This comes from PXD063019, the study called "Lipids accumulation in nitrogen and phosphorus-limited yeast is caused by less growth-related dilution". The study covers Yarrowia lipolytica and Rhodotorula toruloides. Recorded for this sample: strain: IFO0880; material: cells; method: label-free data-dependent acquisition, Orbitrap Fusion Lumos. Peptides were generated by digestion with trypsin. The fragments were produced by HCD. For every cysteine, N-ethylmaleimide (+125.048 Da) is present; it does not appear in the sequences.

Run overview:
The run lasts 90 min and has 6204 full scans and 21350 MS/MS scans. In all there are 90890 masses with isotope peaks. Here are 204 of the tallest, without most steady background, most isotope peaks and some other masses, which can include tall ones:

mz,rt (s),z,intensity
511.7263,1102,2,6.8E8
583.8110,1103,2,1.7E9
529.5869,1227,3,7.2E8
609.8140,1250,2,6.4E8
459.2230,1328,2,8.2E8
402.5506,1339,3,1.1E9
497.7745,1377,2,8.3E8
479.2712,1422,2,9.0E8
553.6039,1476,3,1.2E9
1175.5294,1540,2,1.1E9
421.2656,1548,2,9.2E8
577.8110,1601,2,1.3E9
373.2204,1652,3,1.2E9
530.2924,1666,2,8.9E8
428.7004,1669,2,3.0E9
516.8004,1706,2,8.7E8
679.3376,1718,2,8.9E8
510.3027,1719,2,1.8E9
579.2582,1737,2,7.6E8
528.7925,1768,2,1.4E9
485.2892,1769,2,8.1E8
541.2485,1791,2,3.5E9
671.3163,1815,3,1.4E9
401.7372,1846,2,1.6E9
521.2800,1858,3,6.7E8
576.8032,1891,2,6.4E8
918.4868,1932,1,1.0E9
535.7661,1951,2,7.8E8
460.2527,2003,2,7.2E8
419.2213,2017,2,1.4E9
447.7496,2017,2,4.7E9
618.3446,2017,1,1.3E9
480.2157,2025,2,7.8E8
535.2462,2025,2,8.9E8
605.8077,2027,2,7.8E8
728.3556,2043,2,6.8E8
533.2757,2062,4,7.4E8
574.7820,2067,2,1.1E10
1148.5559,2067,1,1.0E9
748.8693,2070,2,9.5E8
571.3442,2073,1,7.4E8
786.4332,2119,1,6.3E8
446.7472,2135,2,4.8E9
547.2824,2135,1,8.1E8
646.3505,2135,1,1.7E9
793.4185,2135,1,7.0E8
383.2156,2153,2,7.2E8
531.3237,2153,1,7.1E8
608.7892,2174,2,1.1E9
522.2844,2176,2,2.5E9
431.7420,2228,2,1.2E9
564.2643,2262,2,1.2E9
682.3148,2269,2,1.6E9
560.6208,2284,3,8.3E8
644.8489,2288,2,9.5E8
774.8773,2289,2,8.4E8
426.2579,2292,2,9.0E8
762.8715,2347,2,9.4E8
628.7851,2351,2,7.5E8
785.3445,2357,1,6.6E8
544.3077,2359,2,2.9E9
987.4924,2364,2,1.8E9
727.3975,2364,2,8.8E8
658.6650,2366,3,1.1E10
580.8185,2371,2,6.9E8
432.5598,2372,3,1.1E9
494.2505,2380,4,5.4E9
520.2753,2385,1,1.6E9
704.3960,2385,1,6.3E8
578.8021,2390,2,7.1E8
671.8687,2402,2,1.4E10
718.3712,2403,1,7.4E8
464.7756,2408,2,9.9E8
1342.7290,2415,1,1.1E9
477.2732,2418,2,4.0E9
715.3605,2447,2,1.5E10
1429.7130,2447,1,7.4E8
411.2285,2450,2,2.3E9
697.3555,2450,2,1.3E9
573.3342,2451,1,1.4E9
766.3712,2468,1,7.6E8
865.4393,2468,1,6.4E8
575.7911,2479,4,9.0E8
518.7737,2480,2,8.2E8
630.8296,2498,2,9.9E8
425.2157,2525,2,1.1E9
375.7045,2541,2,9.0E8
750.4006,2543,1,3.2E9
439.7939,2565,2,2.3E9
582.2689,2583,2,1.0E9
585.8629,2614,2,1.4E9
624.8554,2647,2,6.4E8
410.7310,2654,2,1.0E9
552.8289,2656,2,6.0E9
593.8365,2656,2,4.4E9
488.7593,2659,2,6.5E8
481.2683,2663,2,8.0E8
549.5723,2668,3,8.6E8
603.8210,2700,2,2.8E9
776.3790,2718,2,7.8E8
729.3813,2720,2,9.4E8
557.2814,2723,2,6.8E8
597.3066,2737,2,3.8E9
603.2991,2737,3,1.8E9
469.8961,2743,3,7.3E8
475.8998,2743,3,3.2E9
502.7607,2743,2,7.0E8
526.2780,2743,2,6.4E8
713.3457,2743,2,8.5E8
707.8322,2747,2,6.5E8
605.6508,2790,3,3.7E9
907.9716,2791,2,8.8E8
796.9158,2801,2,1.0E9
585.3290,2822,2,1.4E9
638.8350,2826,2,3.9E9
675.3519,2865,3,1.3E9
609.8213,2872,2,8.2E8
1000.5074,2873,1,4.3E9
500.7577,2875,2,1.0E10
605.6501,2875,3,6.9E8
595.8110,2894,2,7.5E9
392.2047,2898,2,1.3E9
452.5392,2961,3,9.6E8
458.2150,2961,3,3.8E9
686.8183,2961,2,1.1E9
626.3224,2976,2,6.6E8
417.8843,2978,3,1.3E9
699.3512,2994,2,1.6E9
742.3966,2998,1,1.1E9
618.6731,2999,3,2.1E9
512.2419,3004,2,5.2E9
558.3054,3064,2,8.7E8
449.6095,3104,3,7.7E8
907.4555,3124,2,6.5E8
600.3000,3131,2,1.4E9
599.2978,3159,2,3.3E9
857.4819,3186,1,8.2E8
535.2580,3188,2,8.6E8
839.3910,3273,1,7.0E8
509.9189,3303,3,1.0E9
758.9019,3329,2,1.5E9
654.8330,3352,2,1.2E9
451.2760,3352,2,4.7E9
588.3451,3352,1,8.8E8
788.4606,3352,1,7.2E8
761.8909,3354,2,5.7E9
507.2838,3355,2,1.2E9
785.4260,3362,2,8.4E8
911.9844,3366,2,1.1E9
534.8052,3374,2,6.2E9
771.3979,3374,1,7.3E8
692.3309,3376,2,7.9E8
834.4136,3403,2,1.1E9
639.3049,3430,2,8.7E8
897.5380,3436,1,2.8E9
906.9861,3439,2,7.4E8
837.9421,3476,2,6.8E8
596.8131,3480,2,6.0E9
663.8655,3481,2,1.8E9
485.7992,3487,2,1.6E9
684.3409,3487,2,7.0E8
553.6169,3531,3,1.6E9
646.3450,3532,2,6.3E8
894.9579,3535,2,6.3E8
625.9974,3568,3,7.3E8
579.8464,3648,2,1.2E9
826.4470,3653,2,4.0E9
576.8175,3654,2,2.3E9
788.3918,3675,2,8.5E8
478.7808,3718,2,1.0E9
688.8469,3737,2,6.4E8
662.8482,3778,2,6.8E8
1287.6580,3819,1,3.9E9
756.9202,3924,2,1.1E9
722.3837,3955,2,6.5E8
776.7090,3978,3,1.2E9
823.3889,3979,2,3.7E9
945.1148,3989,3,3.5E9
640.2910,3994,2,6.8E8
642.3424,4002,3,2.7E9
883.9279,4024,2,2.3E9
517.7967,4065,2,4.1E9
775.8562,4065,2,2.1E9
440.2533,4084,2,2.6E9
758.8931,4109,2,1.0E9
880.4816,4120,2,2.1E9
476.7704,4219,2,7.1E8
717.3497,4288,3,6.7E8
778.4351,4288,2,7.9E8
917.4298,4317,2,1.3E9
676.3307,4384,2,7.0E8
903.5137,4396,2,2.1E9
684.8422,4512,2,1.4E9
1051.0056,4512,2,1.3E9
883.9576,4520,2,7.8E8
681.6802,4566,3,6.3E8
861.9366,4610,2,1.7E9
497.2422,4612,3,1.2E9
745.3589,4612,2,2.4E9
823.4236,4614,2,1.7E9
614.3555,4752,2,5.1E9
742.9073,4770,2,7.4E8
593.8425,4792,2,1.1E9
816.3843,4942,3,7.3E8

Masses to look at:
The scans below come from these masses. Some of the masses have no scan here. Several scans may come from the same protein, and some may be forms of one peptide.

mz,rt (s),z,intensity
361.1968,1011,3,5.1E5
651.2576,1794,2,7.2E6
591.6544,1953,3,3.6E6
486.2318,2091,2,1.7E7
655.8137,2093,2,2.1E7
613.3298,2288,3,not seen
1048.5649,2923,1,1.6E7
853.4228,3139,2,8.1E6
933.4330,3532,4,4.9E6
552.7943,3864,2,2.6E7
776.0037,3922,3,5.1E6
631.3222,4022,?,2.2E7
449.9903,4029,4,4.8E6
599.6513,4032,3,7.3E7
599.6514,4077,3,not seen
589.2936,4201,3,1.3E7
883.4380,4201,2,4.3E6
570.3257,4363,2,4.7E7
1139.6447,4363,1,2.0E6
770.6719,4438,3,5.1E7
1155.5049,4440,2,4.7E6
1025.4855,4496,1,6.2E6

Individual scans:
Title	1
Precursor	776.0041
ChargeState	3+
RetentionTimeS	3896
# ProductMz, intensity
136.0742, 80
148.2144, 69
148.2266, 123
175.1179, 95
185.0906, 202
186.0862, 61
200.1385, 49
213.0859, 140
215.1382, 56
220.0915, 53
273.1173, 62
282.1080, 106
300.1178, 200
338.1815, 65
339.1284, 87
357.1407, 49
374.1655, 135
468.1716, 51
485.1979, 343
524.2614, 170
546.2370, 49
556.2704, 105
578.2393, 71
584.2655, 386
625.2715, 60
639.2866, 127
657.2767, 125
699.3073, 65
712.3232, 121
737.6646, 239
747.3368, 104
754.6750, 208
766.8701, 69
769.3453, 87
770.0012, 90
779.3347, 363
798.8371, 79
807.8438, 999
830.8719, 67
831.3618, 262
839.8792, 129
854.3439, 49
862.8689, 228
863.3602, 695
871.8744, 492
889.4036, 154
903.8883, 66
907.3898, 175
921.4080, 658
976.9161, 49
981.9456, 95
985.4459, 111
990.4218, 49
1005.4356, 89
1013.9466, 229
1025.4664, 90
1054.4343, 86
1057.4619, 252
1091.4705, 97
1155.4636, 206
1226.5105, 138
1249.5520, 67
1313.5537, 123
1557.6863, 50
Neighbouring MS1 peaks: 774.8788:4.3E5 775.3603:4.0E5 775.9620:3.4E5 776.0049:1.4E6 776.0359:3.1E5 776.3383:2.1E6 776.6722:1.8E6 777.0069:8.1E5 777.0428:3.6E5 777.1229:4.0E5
Peaks accounted for: 175.1179 (y1); 338.1815 (y2); 524.2614 (y3); 639.2866 (y4); 907.3898 (y6); 1054.4343 (y7); 1155.4636 (y8); 578.2393 (y8^2); 1226.5105 (y9); 1313.5537 (y10); 657.2767 (y10^2); 779.3347 (y12^2); 807.8438 (y13^2); 871.8744 (y14^2); 921.4080 (y15^2); 985.4459 (y16^2); 1013.9466 (y17^2); 1057.4619 (y18^2); 737.6646 (y19^3); 213.0859 (b2); 300.1178 (b3); 357.1407 (b4); 485.1979 (b5); 584.2655 (b6); 712.3232 (b7); 769.3453 (b8); 990.4218 (y7-CH4SO); 1091.4705 (y8-CH4SO); 546.2370 (y8-CH4SO^2); 625.2715 (y10-CH4SO^2); 747.3368 (y12-CH4SO^2); 798.8371 (y13-H2O^2); 839.8792 (y14-CH4SO^2); 862.8689 (y14-H2O^2); 863.3602 (y14-NH3^2); 889.4036 (y15-CH4SO^2); 976.9161 (y16-NH3^2); 981.9456 (y17-CH4SO^2); 1005.4356 (y17-NH3^2); 1025.4664 (y18-CH4SO^2); 282.1080 (b3-H2O); 339.1284 (b4-H2O); 468.1716 (b5-NH3); 185.0906 (a2); 556.2704 (a6); 754.6750 (prec-CH4SO^3); 770.0012 (prec-H2O^3); 186.0862 (int. GQ); 273.1173 (int. SGQ); 136.0742 (imm(Y))
What it could be:
  DPSGQVQGPFSATM(+15.99)MHDWYR - 95%
From: BY PROTMAP: gi|472585966|gb|EMS23508.1| GYF domain containing protein [Rhodosporidium toruloides NP11] gi|647395636|emb|CDR37217.1| RHTO0S02e12134g1_1 [Rhodosporidium toruloides] (FGENESH: predicted gene_5.163, A0A0K3CDT5)

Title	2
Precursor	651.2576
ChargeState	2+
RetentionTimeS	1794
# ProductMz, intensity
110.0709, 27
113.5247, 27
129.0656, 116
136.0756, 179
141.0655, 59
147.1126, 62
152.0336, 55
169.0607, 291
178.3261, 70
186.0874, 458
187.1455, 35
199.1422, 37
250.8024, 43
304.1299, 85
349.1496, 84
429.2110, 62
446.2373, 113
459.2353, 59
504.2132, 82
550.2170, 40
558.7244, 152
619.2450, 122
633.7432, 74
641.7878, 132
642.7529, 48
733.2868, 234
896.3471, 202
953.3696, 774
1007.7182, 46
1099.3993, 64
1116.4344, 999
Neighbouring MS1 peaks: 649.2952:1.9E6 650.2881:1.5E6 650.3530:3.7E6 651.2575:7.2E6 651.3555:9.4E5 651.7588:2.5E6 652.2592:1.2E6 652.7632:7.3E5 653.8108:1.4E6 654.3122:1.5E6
Peaks accounted for: 147.1126 (y1); 504.2132 (y3); 619.2450 (y4); 733.2868 (y5); 896.3471 (y6); 953.3696 (y7); 1116.4344 (y8); 558.7244 (y8^2); 186.0874 (b2); 349.1496 (b3); 1099.3993 (y8-NH3); 169.0607 (b2-NH3); 642.7529 (prec-NH3^2); 136.0756 (imm(Y))
What it could be:
  GQYGYNDCEK - 99%
From: Carbohydrate-binding module family 13 protein (FGENESH: predicted gene_9.54, A0A0K3CJL6)

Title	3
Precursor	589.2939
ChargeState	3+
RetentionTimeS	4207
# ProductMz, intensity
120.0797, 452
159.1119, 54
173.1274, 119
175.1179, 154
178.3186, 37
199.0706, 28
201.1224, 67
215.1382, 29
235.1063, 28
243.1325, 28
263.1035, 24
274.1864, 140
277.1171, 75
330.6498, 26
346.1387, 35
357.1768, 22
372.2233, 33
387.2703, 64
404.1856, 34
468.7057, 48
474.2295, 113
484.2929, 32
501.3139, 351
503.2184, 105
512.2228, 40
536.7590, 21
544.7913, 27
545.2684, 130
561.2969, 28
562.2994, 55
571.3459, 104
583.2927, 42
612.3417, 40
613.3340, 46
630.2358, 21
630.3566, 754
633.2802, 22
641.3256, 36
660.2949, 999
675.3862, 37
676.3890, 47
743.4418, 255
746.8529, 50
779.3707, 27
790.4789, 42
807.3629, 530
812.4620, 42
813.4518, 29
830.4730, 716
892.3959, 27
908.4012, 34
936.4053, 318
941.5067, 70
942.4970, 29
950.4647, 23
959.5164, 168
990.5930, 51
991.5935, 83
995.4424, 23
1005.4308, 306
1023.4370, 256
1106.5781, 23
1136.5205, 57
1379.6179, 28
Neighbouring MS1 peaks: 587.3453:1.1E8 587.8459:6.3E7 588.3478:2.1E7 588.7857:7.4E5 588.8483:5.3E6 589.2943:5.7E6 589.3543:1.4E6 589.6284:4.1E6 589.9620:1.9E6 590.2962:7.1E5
Peaks accounted for: 175.1179 (y1); 274.1864 (y2); 387.2703 (y3); 501.3139 (y4); 630.3566 (y5); 743.4418 (y6); 372.2233 (y6^2); 830.4730 (y7); 959.5164 (y8); 1106.5781 (y9); 474.2295 (b4); 545.2684 (b5); 660.2949 (b6); 330.6498 (b6^2); 807.3629 (b7); 404.1856 (b7^2); 936.4053 (b8); 468.7057 (b8^2); 1023.4370 (b9); 512.2228 (b9^2); 1136.5205 (b10); 633.2802 (b11^2); 1379.6179 (b12); 746.8529 (b13^2); 484.2929 (y4-NH3); 612.3417 (y5-H2O); 613.3340 (y5-NH3); 812.4620 (y7-H2O); 813.4518 (y7-NH3); 941.5067 (y8-H2O); 942.4970 (y8-NH3); 544.7913 (y9-H2O^2); 1005.4308 (b9-H2O); 503.2184 (b9-H2O^2); 779.3707 (a7); 995.4424 (a9); 583.2927 (prec-H2O^3); 173.1274 (int. SL-CO); 201.1224 (int. SL); 215.1382 (int. LE-CO); 235.1063 (int. DF-CO); 243.1325 (int. LE); 263.1035 (int. DF); 277.1171 (int. FE); 357.1768 (int. LEN); 120.0797 (imm(F))
What it could be:
  RTTDADFESLENLVR - 99%
From: BY PROTMAP: gi|472585966|gb|EMS23508.1| GYF domain containing protein [Rhodosporidium toruloides NP11] gi|647395636|emb|CDR37217.1| RHTO0S02e12134g1_1 [Rhodosporidium toruloides] (FGENESH: predicted gene_5.163, A0A0K3CDT5)

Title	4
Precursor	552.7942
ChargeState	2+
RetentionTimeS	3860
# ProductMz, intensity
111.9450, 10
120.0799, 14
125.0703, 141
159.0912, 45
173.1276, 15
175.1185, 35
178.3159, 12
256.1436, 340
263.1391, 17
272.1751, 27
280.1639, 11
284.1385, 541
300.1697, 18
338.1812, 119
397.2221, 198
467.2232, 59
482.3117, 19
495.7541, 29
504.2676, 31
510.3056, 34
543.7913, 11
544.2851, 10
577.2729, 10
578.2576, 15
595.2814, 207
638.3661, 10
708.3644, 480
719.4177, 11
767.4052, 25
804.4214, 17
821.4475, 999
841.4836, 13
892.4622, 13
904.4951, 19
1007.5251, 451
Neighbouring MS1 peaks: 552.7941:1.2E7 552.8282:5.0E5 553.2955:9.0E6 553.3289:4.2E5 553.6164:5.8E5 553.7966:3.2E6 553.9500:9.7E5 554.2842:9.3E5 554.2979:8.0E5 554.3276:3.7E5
Peaks accounted for: 175.1185 (y1); 338.1812 (y2); 467.2232 (y3); 595.2814 (y4); 708.3644 (y5); 821.4475 (y6); 1007.5251 (y7); 504.2676 (y7^2); 284.1385 (b2); 397.2221 (b3); 510.3056 (b4); 638.3661 (b5); 767.4052 (b6); 577.2729 (y4-H2O); 578.2576 (y4-NH3); 804.4214 (y6-NH3); 495.7541 (y7-NH3^2); 256.1436 (a2); 482.3117 (a4); 543.7913 (prec-H2O^2); 544.2851 (prec-NH3^2); 272.1751 (int. WL-CO); 300.1697 (int. WL); 159.0912 (imm(W))
What it could be:
  PWLLQEYR - 99%
From: BY PROTMAP: gi|472585966|gb|EMS23508.1| GYF domain containing protein [Rhodosporidium toruloides NP11] gi|647395636|emb|CDR37217.1| RHTO0S02e12134g1_1 [Rhodosporidium toruloides] (FGENESH: predicted gene_5.163, A0A0K3CDT5)

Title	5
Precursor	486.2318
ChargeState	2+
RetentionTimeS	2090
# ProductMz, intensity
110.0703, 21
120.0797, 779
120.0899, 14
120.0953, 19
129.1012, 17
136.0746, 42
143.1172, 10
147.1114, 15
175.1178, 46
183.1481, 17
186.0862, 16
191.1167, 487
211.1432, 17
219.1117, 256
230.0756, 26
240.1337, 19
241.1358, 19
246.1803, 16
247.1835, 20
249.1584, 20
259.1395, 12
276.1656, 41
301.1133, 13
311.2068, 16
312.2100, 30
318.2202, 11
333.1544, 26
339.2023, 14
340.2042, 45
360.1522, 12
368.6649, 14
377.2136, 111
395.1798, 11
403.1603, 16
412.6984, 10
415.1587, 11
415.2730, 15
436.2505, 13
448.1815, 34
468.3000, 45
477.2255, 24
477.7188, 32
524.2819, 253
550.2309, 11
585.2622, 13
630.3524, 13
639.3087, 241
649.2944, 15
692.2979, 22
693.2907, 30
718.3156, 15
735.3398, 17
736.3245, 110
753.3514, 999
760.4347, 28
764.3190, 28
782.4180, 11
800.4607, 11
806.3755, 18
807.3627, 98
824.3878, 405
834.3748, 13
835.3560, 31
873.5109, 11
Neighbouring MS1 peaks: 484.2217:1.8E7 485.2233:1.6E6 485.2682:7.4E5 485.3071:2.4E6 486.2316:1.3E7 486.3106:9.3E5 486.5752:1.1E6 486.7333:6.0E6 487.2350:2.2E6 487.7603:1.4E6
Peaks accounted for: 175.1178 (y1); 276.1656 (y2); 377.2136 (y3); 524.2819 (y4); 639.3087 (y5); 753.3514 (y6); 824.3878 (y7); 412.6984 (y7^2); 219.1117 (b2); 333.1544 (b3); 448.1815 (b4); 259.1395 (y2-NH3); 735.3398 (y6-H2O); 736.3245 (y6-NH3); 368.6649 (y6-NH3^2); 806.3755 (y7-H2O); 807.3627 (y7-NH3); 191.1167 (a2); 477.2255 (prec-H2O^2); 477.7188 (prec-NH3^2); 186.0862 (int. AN); 230.0756 (int. ND); 301.1133 (int. AND); 120.0797 (imm(F))
What it could be:
  FANDFTTR - 99%
From: BY PROTMAP: gi|472585966|gb|EMS23508.1| GYF domain containing protein [Rhodosporidium toruloides NP11] gi|647395636|emb|CDR37217.1| RHTO0S02e12134g1_1 [Rhodosporidium toruloides] (FGENESH: predicted gene_5.163, A0A0K3CDT5)

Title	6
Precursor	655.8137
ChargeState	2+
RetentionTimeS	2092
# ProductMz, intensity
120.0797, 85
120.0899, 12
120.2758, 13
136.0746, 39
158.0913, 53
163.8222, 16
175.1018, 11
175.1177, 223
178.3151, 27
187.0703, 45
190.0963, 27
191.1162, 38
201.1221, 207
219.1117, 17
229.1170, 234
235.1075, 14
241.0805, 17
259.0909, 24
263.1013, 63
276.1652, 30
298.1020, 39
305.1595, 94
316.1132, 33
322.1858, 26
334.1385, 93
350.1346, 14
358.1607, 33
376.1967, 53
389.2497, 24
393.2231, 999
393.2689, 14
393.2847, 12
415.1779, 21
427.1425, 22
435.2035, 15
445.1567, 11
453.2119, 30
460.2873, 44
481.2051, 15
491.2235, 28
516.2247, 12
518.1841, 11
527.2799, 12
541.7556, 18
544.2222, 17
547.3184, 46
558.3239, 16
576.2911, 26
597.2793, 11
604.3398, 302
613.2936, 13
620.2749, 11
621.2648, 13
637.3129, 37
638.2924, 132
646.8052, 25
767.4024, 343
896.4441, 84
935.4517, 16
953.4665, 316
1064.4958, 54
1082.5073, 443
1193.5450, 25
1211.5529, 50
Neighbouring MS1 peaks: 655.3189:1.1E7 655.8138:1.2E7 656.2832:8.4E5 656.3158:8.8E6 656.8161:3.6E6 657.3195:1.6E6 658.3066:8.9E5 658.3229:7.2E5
Peaks accounted for: 175.1177 (y1); 276.1652 (y2); 389.2497 (y3); 460.2873 (y4); 547.3184 (y5); 604.3398 (y6); 767.4024 (y7); 896.4441 (y8); 953.4665 (y9); 1082.5073 (y10); 541.7556 (y10^2); 1211.5529 (y11); 229.1170 (b2); 358.1607 (b3); 415.1779 (b4); 544.2222 (b5); 158.0913 (y1-NH3); 935.4517 (y9-H2O); 1064.4958 (y10-H2O); 1193.5450 (y11-H2O); 597.2793 (y11-H2O^2); 201.1221 (a2); 516.2247 (a5); 646.8052 (prec-H2O^2); 187.0703 (int. EG); 241.0805 (int. EE-H2O); 259.0909 (int. EE); 298.1020 (int. EEG-H2O); 316.1132 (int. EEG); 350.1346 (int. GEY); 445.1567 (int. EEGE); 136.0746 (imm(Y))
What it could be:
  VEEGEYGSALTR - 99%
From: Proteophosphoglycan ppg4 (FGENESH: predicted gene_2.126, A0A0K3CD34)

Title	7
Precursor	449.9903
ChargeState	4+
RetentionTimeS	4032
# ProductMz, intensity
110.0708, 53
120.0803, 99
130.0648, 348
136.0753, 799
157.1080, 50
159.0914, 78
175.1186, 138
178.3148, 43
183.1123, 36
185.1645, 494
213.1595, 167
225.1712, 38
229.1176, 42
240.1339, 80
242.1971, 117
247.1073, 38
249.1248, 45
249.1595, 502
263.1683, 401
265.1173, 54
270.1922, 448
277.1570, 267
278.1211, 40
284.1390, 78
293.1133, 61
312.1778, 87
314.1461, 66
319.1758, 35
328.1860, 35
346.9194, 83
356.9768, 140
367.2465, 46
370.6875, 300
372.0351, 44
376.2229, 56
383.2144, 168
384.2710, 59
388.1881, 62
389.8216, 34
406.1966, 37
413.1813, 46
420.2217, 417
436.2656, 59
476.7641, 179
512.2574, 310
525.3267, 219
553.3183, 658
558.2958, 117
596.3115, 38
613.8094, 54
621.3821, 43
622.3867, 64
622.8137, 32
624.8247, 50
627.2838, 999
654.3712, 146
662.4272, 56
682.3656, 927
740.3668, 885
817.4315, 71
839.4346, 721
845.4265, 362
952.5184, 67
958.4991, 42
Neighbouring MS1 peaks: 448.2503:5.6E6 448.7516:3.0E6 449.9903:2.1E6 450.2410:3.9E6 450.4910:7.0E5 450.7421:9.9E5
Peaks accounted for: 175.1186 (y1); 312.1778 (y2); 383.2144 (y3); 512.2574 (y4); 627.2838 (y5); 314.1461 (y5^2); 740.3668 (y6); 370.6875 (y6^2); 839.4346 (y7); 420.2217 (y7^2); 952.5184 (y8); 476.7641 (y8^2); 558.2958 (y9^2); 622.8137 (y10^2); 270.1922 (b2); 367.2465 (b3); 553.3183 (b4); 682.3656 (b5); 845.4265 (b6); 157.1080 (y1-H2O); 613.8094 (y10-H2O^2); 242.1971 (a2); 525.3267 (a4); 654.3712 (a5); 817.4315 (a6); 185.1645 (int. IV-CO); 213.1595 (int. IV); 229.1176 (int. ID); 265.1173 (int. EY-CO); 284.1390 (int. PW); 293.1133 (int. EY); 328.1860 (int. VID); 376.2229 (int. YIV); 388.1881 (int. EYI-H2O); 406.1966 (int. EYI); 413.1813 (int. PWE); 110.0708 (imm(H)); 136.0753 (imm(Y)); 159.0914 (imm(W))
What it could be:
  RIPWEYIVIDEAHR - 99%
From: BY PROTMAP: gi|472584647|gb|EMS22233.1| chromatin remodelling complex ATPase chain ISW1 [Rhodosporidium toruloides NP11] gi|647399247|emb|CDR43812.1| RHTO0S08e06172g1_1 [Rhodosporidium toruloides] (FGENESH: predicted gene_5.508, A0A0K3CEV6)

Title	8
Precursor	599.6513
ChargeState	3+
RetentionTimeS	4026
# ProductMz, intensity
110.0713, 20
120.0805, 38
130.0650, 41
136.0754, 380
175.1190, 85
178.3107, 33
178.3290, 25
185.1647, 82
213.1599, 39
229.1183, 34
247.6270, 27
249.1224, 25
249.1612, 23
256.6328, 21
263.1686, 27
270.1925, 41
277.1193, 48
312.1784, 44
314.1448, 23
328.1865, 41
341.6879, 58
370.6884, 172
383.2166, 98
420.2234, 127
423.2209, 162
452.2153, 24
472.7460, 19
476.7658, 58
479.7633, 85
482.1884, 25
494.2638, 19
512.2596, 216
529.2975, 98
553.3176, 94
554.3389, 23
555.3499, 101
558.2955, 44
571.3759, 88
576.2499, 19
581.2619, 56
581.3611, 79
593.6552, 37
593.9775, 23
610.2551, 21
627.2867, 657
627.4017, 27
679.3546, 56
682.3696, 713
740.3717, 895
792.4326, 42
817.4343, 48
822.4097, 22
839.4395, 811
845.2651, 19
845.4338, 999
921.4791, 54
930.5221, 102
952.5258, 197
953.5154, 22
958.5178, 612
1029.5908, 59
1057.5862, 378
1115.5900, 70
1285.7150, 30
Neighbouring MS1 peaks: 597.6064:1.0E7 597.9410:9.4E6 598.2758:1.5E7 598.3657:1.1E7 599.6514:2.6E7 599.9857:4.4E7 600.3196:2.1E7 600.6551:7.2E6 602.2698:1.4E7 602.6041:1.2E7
Same neutral mass as scan 7, in a different charge state and at about the same time. The peaks in common include that scan's y5^2, y6, y6^2, y7, y7^2, y8, y8^2 and y9^2.
Peaks accounted for: 175.1190 (y1); 312.1784 (y2); 383.2166 (y3); 512.2596 (y4); 256.6328 (y4^2); 627.2867 (y5); 314.1448 (y5^2); 740.3717 (y6); 370.6884 (y6^2); 839.4395 (y7); 420.2234 (y7^2); 952.5258 (y8); 476.7658 (y8^2); 1115.5900 (y9); 558.2955 (y9^2); 270.1925 (b2); 682.3696 (b5); 341.6879 (b5^2); 845.4338 (b6); 423.2209 (b6^2); 958.5178 (b7); 479.7633 (b7^2); 1057.5862 (b8); 529.2975 (b8^2); 247.6270 (y4-H2O^2); 610.2551 (y5-NH3); 822.4097 (y7-NH3); 817.4343 (a6); 930.5221 (a7); 1029.5908 (a8); 593.6552 (prec-H2O^3); 593.9775 (prec-NH3^3); 185.1647 (int. IV-CO); 213.1599 (int. IV); 229.1183 (int. ID); 328.1865 (int. VID); 576.2499 (int. PWEY); 110.0713 (imm(H)); 136.0754 (imm(Y))
What it could be:
  RIPWEYIVIDEAHR - 99%
From: BY PROTMAP: gi|472584647|gb|EMS22233.1| chromatin remodelling complex ATPase chain ISW1 [Rhodosporidium toruloides NP11] gi|647399247|emb|CDR43812.1| RHTO0S08e06172g1_1 [Rhodosporidium toruloides] (FGENESH: predicted gene_5.508, A0A0K3CEV6)

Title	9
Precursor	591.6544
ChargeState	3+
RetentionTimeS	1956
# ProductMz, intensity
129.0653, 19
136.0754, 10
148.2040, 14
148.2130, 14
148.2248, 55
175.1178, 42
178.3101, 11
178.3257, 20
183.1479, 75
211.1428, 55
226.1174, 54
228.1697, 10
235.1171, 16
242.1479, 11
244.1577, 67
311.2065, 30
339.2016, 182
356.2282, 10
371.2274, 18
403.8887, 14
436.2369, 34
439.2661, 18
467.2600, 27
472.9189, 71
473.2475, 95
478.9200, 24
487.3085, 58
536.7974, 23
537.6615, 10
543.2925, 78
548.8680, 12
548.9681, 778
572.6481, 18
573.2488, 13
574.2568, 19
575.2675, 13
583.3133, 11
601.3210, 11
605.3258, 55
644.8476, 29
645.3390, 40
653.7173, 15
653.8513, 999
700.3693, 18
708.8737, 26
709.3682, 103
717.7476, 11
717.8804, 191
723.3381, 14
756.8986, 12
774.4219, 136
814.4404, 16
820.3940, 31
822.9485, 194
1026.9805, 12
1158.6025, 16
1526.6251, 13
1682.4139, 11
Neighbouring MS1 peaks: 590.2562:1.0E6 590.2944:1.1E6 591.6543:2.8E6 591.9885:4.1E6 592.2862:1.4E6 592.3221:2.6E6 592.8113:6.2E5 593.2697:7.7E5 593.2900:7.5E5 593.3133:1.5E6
Peaks accounted for: 175.1178 (y1); 487.3085 (y4); 244.1577 (y4^2); 536.7974 (y10^2); 605.3258 (y11^2); 653.8513 (y12^2); 717.8804 (y13^2); 774.4219 (y14^2); 822.9485 (y15^2); 548.9681 (y15^3); 572.6481 (y16^3); 129.0653 (b2); 226.1174 (b3); 339.2016 (b4); 467.2600 (b5); 644.8476 (y12-H2O^2); 645.3390 (y12-NH3^2); 708.8737 (y13-H2O^2); 709.3682 (y13-NH3^2); 814.4404 (y15-NH3^2); 311.2065 (a4); 439.2661 (a5); 183.1479 (int. PL-CO); 211.1428 (int. PL); 235.1171 (int. PH); 242.1479 (int. LQ)
What it could be:
  GAPLQPHSLAQADGVRR - 99%
From: Enhancer of mRNA-decapping protein 3 (FGENESH: predicted gene_6.145, A0A0K3CFM4)

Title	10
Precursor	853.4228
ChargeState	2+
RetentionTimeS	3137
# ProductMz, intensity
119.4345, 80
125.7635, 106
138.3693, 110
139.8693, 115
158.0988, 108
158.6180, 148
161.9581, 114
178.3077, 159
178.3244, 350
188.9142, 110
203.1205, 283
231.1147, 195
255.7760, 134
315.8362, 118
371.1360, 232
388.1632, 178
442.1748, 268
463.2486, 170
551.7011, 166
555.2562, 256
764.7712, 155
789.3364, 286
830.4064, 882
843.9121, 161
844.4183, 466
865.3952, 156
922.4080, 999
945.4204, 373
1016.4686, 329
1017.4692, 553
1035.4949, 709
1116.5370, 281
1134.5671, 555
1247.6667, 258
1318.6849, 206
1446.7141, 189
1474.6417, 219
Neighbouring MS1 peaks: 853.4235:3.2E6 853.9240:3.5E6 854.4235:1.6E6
Peaks accounted for: 463.2486 (y5); 865.3952 (y9); 922.4080 (y10); 1035.4949 (y11); 1134.5671 (y12); 1247.6667 (y13); 1318.6849 (y14); 388.1632 (b3); 1017.4692 (y11-H2O); 1116.5370 (y12-H2O); 371.1360 (b3-NH3); 442.1748 (b4-NH3); 555.2562 (b5-NH3); 844.4183 (prec-H2O^2)
What it could be:
  QMQALVLGSEADSGTAK - 90%
From: Enhancer of mRNA-decapping protein 3 (FGENESH: predicted gene_6.145, A0A0K3CFM4)

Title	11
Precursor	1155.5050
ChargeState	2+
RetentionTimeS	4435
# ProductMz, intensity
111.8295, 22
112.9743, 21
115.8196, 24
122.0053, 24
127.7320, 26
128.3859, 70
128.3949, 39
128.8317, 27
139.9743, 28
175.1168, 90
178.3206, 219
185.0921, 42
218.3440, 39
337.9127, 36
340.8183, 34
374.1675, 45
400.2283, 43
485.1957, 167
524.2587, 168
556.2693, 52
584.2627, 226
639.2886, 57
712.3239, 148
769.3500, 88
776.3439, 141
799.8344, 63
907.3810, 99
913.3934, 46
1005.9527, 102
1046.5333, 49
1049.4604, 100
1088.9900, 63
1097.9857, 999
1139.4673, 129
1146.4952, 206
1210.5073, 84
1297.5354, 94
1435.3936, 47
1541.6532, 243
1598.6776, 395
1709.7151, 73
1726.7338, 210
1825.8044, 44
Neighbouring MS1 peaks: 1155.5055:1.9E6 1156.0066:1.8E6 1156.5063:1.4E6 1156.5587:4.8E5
Against scan 1, the neutral mass is about 16.00 Da lighter. Recurring here: that scan's b5, b6, b7, b8, y1, y3, y4 and y6. Shifted by that mass, divided by the ion's charge: scan 1's y8 to 1139.4673, y9 to 1210.5073, y10 to 1297.5354, y13^2 to 799.8344, y17^2 to 1005.9527.
Peaks accounted for: 175.1168 (y1); 524.2587 (y3); 639.2886 (y4); 776.3439 (y5); 907.3810 (y6); 1139.4673 (y8); 1210.5073 (y9); 1297.5354 (y10); 1541.6532 (y12); 1598.6776 (y13); 799.8344 (y13^2); 1726.7338 (y14); 1825.8044 (y15); 1005.9527 (y17^2); 1049.4604 (y18^2); 1097.9857 (y19^2); 485.1957 (b5); 584.2627 (b6); 712.3239 (b7); 769.3500 (b8); 1709.7151 (y14-NH3); 1088.9900 (y19-H2O^2); 185.0921 (a2); 556.2693 (a6); 1146.4952 (prec-H2O^2)
What it could be:
  DPSGQVQGPFSATMMHDWYR - 99%
From: BY PROTMAP: gi|472585966|gb|EMS23508.1| GYF domain containing protein [Rhodosporidium toruloides NP11] gi|647395636|emb|CDR37217.1| RHTO0S02e12134g1_1 [Rhodosporidium toruloides] (FGENESH: predicted gene_5.163, A0A0K3CDT5)

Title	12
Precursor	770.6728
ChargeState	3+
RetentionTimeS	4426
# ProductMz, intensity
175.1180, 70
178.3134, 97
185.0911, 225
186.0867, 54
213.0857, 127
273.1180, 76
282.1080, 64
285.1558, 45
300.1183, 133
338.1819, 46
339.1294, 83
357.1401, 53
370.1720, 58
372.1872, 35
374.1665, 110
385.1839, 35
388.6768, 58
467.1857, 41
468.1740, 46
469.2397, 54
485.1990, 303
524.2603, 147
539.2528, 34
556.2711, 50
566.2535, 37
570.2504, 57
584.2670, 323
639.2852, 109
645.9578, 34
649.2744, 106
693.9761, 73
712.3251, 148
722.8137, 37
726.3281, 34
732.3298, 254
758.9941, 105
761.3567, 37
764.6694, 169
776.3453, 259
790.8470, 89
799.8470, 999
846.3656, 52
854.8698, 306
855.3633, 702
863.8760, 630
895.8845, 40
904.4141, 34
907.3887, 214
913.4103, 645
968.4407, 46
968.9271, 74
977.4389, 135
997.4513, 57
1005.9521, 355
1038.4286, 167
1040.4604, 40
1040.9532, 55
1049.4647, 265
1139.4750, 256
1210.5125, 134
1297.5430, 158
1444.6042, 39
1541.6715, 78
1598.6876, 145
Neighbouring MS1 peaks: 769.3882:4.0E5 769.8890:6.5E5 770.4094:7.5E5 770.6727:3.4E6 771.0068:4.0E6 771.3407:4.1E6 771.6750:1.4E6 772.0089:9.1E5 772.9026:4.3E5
The same neutral mass as scan 11, at another charge and at about the same time. The peaks in common include scan 11's y8, y9, y10, y12, y13, y13^2, y17^2 and y18^2.
Peaks accounted for: 175.1180 (y1); 338.1819 (y2); 524.2603 (y3); 639.2852 (y4); 776.3453 (y5); 388.6768 (y5^2); 907.3887 (y6); 1038.4286 (y7); 1139.4750 (y8); 1210.5125 (y9); 1297.5430 (y10); 649.2744 (y10^2); 1444.6042 (y11); 722.8137 (y11^2); 1541.6715 (y12); 1598.6876 (y13); 799.8470 (y13^2); 863.8760 (y14^2); 913.4103 (y15^2); 977.4389 (y16^2); 1005.9521 (y17^2); 1049.4647 (y18^2); 732.3298 (y19^3); 213.0857 (b2); 300.1183 (b3); 357.1401 (b4); 485.1990 (b5); 584.2670 (b6); 712.3251 (b7); 790.8470 (y13-H2O^2); 854.8698 (y14-H2O^2); 855.3633 (y14-NH3^2); 968.4407 (y16-H2O^2); 968.9271 (y16-NH3^2); 1040.4604 (y18-H2O^2); 1040.9532 (y18-NH3^2); 282.1080 (b3-H2O); 339.1294 (b4-H2O); 467.1857 (b5-H2O); 468.1740 (b5-NH3); 566.2535 (b6-H2O); 185.0911 (a2); 556.2711 (a6); 764.6694 (prec-H2O^3); 186.0867 (int. GQ); 273.1180 (int. SGQ); 285.1558 (int. GQV); 370.1720 (int. PSGQ); 372.1872 (int. SGQV); 469.2397 (int. PSGQV)
What it could be:
  DPSGQVQGPFSATMMHDWYR - 99%
From: BY PROTMAP: gi|472585966|gb|EMS23508.1| GYF domain containing protein [Rhodosporidium toruloides NP11] gi|647395636|emb|CDR37217.1| RHTO0S02e12134g1_1 [Rhodosporidium toruloides] (FGENESH: predicted gene_5.163, A0A0K3CDT5)

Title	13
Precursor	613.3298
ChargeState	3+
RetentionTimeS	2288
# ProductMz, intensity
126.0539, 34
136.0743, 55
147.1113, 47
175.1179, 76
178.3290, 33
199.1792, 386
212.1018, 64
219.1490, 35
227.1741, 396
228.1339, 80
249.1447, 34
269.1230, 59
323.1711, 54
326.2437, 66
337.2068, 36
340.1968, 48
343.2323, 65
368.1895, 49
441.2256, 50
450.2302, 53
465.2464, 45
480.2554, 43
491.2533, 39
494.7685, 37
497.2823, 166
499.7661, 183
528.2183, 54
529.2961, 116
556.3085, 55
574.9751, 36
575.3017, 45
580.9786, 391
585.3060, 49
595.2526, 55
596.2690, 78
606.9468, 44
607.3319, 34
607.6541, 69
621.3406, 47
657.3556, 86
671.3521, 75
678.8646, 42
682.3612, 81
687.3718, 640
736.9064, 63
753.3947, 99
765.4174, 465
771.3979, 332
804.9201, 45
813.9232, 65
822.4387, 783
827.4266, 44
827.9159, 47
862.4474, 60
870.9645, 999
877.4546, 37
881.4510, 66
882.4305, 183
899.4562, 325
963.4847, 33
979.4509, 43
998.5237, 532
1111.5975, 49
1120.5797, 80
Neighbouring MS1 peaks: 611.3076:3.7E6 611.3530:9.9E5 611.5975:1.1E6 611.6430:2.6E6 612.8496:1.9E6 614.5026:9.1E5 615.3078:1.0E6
Peaks accounted for: no assignments
What it could be: no peptide assigned

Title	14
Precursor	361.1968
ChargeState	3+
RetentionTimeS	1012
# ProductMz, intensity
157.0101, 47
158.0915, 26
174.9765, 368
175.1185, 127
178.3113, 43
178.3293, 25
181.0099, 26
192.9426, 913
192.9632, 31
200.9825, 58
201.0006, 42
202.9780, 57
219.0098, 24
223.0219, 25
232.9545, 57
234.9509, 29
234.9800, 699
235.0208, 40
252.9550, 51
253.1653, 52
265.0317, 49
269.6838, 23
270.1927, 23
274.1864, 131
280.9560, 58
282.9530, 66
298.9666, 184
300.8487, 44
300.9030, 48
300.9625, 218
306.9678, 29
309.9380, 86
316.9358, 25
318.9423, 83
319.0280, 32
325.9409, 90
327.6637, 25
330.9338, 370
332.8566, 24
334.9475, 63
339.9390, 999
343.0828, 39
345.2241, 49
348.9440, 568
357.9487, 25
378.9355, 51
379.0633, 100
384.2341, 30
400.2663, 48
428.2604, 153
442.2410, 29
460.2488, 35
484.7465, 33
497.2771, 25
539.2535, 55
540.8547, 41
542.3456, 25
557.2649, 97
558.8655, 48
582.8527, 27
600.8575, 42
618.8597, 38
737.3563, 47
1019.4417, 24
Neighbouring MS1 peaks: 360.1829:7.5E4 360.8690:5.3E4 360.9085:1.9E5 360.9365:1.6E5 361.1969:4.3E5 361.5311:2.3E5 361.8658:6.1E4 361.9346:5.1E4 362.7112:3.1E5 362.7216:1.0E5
Peaks accounted for: 175.1185 (y1); 274.1864 (y2); 345.2241 (y3); 460.2488 (y4); 557.2649 (y5); 327.6637 (y6^2); 484.7465 (y9^2); 270.1927 (b2); 428.2604 (b4); 737.3563 (b7); 158.0915 (y1-NH3); 442.2410 (y4-H2O); 539.2535 (y5-H2O); 253.1653 (b2-NH3); 400.2663 (a4)
What it could be:
  LRTGPN(-17.03)DAVR - 40%
From: Enhancer of mRNA-decapping protein 3 (FGENESH: predicted gene_6.145, A0A0K3CFM4), if the peptide is right

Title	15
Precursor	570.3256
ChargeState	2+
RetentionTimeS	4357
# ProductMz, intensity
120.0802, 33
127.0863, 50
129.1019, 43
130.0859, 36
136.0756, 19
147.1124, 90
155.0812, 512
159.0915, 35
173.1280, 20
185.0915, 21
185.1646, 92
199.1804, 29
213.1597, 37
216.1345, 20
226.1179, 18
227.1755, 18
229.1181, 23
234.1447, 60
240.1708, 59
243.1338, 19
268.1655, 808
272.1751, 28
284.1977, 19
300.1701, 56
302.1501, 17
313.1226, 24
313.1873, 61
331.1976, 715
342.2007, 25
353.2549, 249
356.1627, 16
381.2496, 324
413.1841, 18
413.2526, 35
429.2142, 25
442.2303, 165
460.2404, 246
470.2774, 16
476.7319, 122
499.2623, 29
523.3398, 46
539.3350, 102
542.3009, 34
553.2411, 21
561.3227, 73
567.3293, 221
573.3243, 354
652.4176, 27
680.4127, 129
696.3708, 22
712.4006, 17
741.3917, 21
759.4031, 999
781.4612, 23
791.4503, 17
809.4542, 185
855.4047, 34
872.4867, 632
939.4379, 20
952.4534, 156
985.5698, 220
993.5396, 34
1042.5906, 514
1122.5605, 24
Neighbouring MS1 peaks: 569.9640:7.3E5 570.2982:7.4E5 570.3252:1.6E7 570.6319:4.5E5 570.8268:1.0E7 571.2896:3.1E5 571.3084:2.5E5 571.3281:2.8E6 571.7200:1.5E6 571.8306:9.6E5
Peaks accounted for: 147.1124 (y1); 234.1447 (y2); 331.1976 (y3); 460.2404 (y4); 573.3243 (y5); 759.4031 (y6); 872.4867 (y7); 985.5698 (y8); 1042.5906 (y9); 155.0812 (b2); 268.1655 (b3); 381.2496 (b4); 567.3293 (b5); 680.4127 (b6); 809.4542 (b7); 993.5396 (b9); 129.1019 (y1-H2O); 130.0859 (y1-NH3); 216.1345 (y2-H2O); 313.1873 (y3-H2O); 442.2303 (y4-H2O); 741.3917 (y6-H2O); 791.4503 (b7-H2O); 127.0863 (a2); 240.1708 (a3); 353.2549 (a4); 539.3350 (a5); 652.4176 (a6); 781.4612 (a7); 561.3227 (prec-H2O^2); 185.0915 (int. PS); 199.1804 (int. LL-CO); 227.1755 (int. LL); 243.1338 (int. IE); 272.1751 (int. LW-CO); 284.1977 (int. GLL); 300.1701 (int. LW); 413.2526 (int. LLW); 429.2142 (int. WIE); 470.2774 (int. GLLW); 542.3009 (int. LWIE); 159.0915 (imm(W))
What it could be:
  PGLLWIEPSK - 99%
From: BY PROTMAP: gi|472584647|gb|EMS22233.1| chromatin remodelling complex ATPase chain ISW1 [Rhodosporidium toruloides NP11] gi|647399247|emb|CDR43812.1| RHTO0S08e06172g1_1 [Rhodosporidium toruloides] (FGENESH: predicted gene_5.508, A0A0K3CEV6)

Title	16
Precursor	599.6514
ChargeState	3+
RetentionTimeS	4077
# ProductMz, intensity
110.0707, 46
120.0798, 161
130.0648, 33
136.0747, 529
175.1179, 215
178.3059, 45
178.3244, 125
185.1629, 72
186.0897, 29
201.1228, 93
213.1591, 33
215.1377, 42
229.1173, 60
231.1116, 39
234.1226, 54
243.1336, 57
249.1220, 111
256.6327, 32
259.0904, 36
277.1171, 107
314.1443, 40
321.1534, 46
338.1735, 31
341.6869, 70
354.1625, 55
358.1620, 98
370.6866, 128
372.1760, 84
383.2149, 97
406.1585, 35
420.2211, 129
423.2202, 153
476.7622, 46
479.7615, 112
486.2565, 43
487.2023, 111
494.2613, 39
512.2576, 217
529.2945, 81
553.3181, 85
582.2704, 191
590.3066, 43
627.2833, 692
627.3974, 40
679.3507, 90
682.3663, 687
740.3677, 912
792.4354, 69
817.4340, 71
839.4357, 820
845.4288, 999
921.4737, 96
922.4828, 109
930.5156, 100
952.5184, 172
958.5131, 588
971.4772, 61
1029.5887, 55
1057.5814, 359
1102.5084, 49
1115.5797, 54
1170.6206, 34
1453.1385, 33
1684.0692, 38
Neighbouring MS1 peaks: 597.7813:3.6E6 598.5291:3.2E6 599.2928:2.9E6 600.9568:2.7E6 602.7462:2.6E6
Same neutral mass as scan 7, in a different charge state. Shared peaks include that scan's y5, y5^2, y6, y6^2, y7, y7^2, y8 and y8^2.
Peaks accounted for: 175.1179 (y1); 383.2149 (y3); 512.2576 (y4); 256.6327 (y4^2); 627.2833 (y5); 314.1443 (y5^2); 740.3677 (y6); 370.6866 (y6^2); 839.4357 (y7); 420.2211 (y7^2); 952.5184 (y8); 476.7622 (y8^2); 1115.5797 (y9); 553.3181 (b4); 682.3663 (b5); 341.6869 (b5^2); 845.4288 (b6); 423.2202 (b6^2); 958.5131 (b7); 479.7615 (b7^2); 1057.5814 (b8); 529.2945 (b8^2); 817.4340 (a6); 930.5156 (a7); 1029.5887 (a8); 185.1629 (int. IV-CO); 201.1228 (int. ID-CO); 213.1591 (int. IV); 229.1173 (int. ID); 358.1620 (int. IDE); 110.0707 (imm(H)); 136.0747 (imm(Y))
What it could be:
  RIPWEYIVIDEAHR - 99%
From: BY PROTMAP: gi|472584647|gb|EMS22233.1| chromatin remodelling complex ATPase chain ISW1 [Rhodosporidium toruloides NP11] gi|647399247|emb|CDR43812.1| RHTO0S08e06172g1_1 [Rhodosporidium toruloides] (FGENESH: predicted gene_5.508, A0A0K3CEV6)

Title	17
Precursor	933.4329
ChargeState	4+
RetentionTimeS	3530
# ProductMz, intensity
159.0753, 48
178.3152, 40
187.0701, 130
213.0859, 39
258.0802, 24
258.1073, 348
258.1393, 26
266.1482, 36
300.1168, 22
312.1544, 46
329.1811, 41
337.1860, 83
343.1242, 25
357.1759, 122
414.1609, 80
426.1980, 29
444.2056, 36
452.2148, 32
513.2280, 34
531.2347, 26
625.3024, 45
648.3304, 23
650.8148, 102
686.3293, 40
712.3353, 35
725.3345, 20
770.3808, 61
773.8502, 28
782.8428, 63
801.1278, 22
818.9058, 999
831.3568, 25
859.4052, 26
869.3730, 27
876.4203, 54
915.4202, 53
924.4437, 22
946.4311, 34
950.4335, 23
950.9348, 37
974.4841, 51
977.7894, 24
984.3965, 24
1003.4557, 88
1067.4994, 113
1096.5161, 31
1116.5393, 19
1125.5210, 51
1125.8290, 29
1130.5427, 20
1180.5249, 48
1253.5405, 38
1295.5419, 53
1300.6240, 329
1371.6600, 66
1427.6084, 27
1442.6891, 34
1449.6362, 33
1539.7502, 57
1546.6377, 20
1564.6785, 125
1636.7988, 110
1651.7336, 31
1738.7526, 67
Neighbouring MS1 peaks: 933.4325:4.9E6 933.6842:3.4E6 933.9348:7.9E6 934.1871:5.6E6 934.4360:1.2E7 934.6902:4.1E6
Peaks accounted for: 625.3024 (y5); 712.3353 (y6); 859.4052 (y7); 946.4311 (y8); 1003.4557 (y9); 1116.5393 (y10); 1300.6240 (y12); 650.8148 (y12^2); 1371.6600 (y13); 686.3293 (y13^2); 1442.6891 (y14); 1539.7502 (y15); 770.3808 (y15^2); 1636.7988 (y16); 818.9058 (y16^2); 876.4203 (y17^2); 974.4841 (y19^2); 1130.5427 (y23^2); 977.7894 (y30^3); 1067.4994 (y33^3); 1096.5161 (y34^3); 1125.5210 (y35^3); 187.0701 (b2); 258.1073 (b3); 357.1759 (b4); 444.2056 (b5); 531.2347 (b6); 1180.5249 (b26^2); 426.1980 (b5-H2O); 513.2280 (b6-H2O); 159.0753 (a2); 329.1811 (a4); 213.0859 (int. DP); 266.1482 (int. PAP); 312.1544 (int. PVD); 337.1860 (int. PPAA)
What it could be:
  DAAVSSPTAN(+0.98)GTSSHSSGPAPVDPPAAPSLGSFSPSHER - 80%
From: BY PROTMAP: gi|472585966|gb|EMS23508.1| GYF domain containing protein [Rhodosporidium toruloides NP11] gi|647395636|emb|CDR37217.1| RHTO0S02e12134g1_1 [Rhodosporidium toruloides] (FGENESH: predicted gene_5.163, A0A0K3CDT5), if the peptide is right

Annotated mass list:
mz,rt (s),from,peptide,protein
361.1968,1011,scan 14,LRTGPN(-17.03)DAVR (only a guess),"Enhancer of mRNA-decapping protein 3 (A0A0K3CFM4), if the peptide is right"
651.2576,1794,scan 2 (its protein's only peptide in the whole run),GQYGYNDCEK,Carbohydrate-binding module family 13 protein (A0A0K3CJL6) (rests on one peptide)
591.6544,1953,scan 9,GAPLQPHSLAQADGVRR,Enhancer of mRNA-decapping protein 3 (A0A0K3CFM4)
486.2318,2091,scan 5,FANDFTTR,BY PROTMAP: gi|472585966|gb|EMS23508.1| GYF domain containing protein [Rhodosporidium toruloides NP11] gi|647395636|emb|CDR37217.1| RHTO0S02e12134g1_1 [Rhodosporidium toruloides] (A0A0K3CDT5)
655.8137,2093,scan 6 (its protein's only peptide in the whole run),VEEGEYGSALTR,Proteophosphoglycan ppg4 (A0A0K3CD34) (rests on one peptide)
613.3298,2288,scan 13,unlabelled,-
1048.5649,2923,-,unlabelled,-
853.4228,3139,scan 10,QMQALVLGSEADSGTAK,Enhancer of mRNA-decapping protein 3 (A0A0K3CFM4)
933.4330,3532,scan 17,DAAVSSPTAN(+0.98)GTSSHSSGPAPVDPPAAPSLGSFSPSHER (uncertain),"BY PROTMAP: gi|472585966|gb|EMS23508.1| GYF domain containing protein [Rhodosporidium toruloides NP11] gi|647395636|emb|CDR37217.1| RHTO0S02e12134g1_1 [Rhodosporidium toruloides] (A0A0K3CDT5), if the peptide is right"
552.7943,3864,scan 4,PWLLQEYR,BY PROTMAP: gi|472585966|gb|EMS23508.1| GYF domain containing protein [Rhodosporidium toruloides NP11] gi|647395636|emb|CDR37217.1| RHTO0S02e12134g1_1 [Rhodosporidium toruloides] (A0A0K3CDT5)
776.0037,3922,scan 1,DPSGQVQGPFSATM(+15.99)MHDWYR,BY PROTMAP: gi|472585966|gb|EMS23508.1| GYF domain containing protein [Rhodosporidium toruloides NP11] gi|647395636|emb|CDR37217.1| RHTO0S02e12134g1_1 [Rhodosporidium toruloides] (A0A0K3CDT5)
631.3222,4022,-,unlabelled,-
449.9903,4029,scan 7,RIPWEYIVIDEAHR,BY PROTMAP: gi|472584647|gb|EMS22233.1| chromatin remodelling complex ATPase chain ISW1 [Rhodosporidium toruloides NP11] gi|647399247|emb|CDR43812.1| RHTO0S08e06172g1_1 [Rhodosporidium toruloides] (A0A0K3CEV6)
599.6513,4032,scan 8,RIPWEYIVIDEAHR,BY PROTMAP: gi|472584647|gb|EMS22233.1| chromatin remodelling complex ATPase chain ISW1 [Rhodosporidium toruloides NP11] gi|647399247|emb|CDR43812.1| RHTO0S08e06172g1_1 [Rhodosporidium toruloides] (A0A0K3CEV6)
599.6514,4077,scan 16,RIPWEYIVIDEAHR,BY PROTMAP: gi|472584647|gb|EMS22233.1| chromatin remodelling complex ATPase chain ISW1 [Rhodosporidium toruloides NP11] gi|647399247|emb|CDR43812.1| RHTO0S08e06172g1_1 [Rhodosporidium toruloides] (A0A0K3CEV6)
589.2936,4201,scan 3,RTTDADFESLENLVR,BY PROTMAP: gi|472585966|gb|EMS23508.1| GYF domain containing protein [Rhodosporidium toruloides NP11] gi|647395636|emb|CDR37217.1| RHTO0S02e12134g1_1 [Rhodosporidium toruloides] (A0A0K3CDT5)
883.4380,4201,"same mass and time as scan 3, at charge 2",RTTDADFESLENLVR,BY PROTMAP: gi|472585966|gb|EMS23508.1| GYF domain containing protein [Rhodosporidium toruloides NP11] gi|647395636|emb|CDR37217.1| RHTO0S02e12134g1_1 [Rhodosporidium toruloides] (A0A0K3CDT5)
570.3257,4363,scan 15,PGLLWIEPSK,BY PROTMAP: gi|472584647|gb|EMS22233.1| chromatin remodelling complex ATPase chain ISW1 [Rhodosporidium toruloides NP11] gi|647399247|emb|CDR43812.1| RHTO0S08e06172g1_1 [Rhodosporidium toruloides] (A0A0K3CEV6)
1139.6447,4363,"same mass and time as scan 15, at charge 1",PGLLWIEPSK,BY PROTMAP: gi|472584647|gb|EMS22233.1| chromatin remodelling complex ATPase chain ISW1 [Rhodosporidium toruloides NP11] gi|647399247|emb|CDR43812.1| RHTO0S08e06172g1_1 [Rhodosporidium toruloides] (A0A0K3CEV6)
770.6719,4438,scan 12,DPSGQVQGPFSATMMHDWYR,BY PROTMAP: gi|472585966|gb|EMS23508.1| GYF domain containing protein [Rhodosporidium toruloides NP11] gi|647395636|emb|CDR37217.1| RHTO0S02e12134g1_1 [Rhodosporidium toruloides] (A0A0K3CDT5)
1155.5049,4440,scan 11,DPSGQVQGPFSATMMHDWYR,BY PROTMAP: gi|472585966|gb|EMS23508.1| GYF domain containing protein [Rhodosporidium toruloides NP11] gi|647395636|emb|CDR37217.1| RHTO0S02e12134g1_1 [Rhodosporidium toruloides] (A0A0K3CDT5)
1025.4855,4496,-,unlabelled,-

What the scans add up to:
- Scans 1, 3, 4, 5, 11 and 12: 4 peptides of BY PROTMAP: gi|472585966|gb|EMS23508.1| GYF domain containing protein [Rhodosporidium toruloides NP11] gi|647395636|emb|CDR37217.1| RHTO0S02e12134g1_1 [Rhodosporidium toruloides] (FGENESH: predicted gene_5.163, A0A0K3CDT5). These scans cover residues 164-171, 430-449, 461-475 and 1154-1161 of its 1217 residues. Scan 17 may belong here too.
- Scans 7, 8, 15 and 16: 2 peptides of BY PROTMAP: gi|472584647|gb|EMS22233.1| chromatin remodelling complex ATPase chain ISW1 [Rhodosporidium toruloides NP11] gi|647399247|emb|CDR43812.1| RHTO0S08e06172g1_1 [Rhodosporidium toruloides] (FGENESH: predicted gene_5.508, A0A0K3CEV6). These scans cover residues 326-339 and 785-794 of its 1156 residues.
- Scans 9 and 10: 2 peptides of Enhancer of mRNA-decapping protein 3 (FGENESH: predicted gene_6.145, A0A0K3CFM4). These scans cover residues 73-89 and 265-281 of its 560 residues. Scan 14 may belong here too.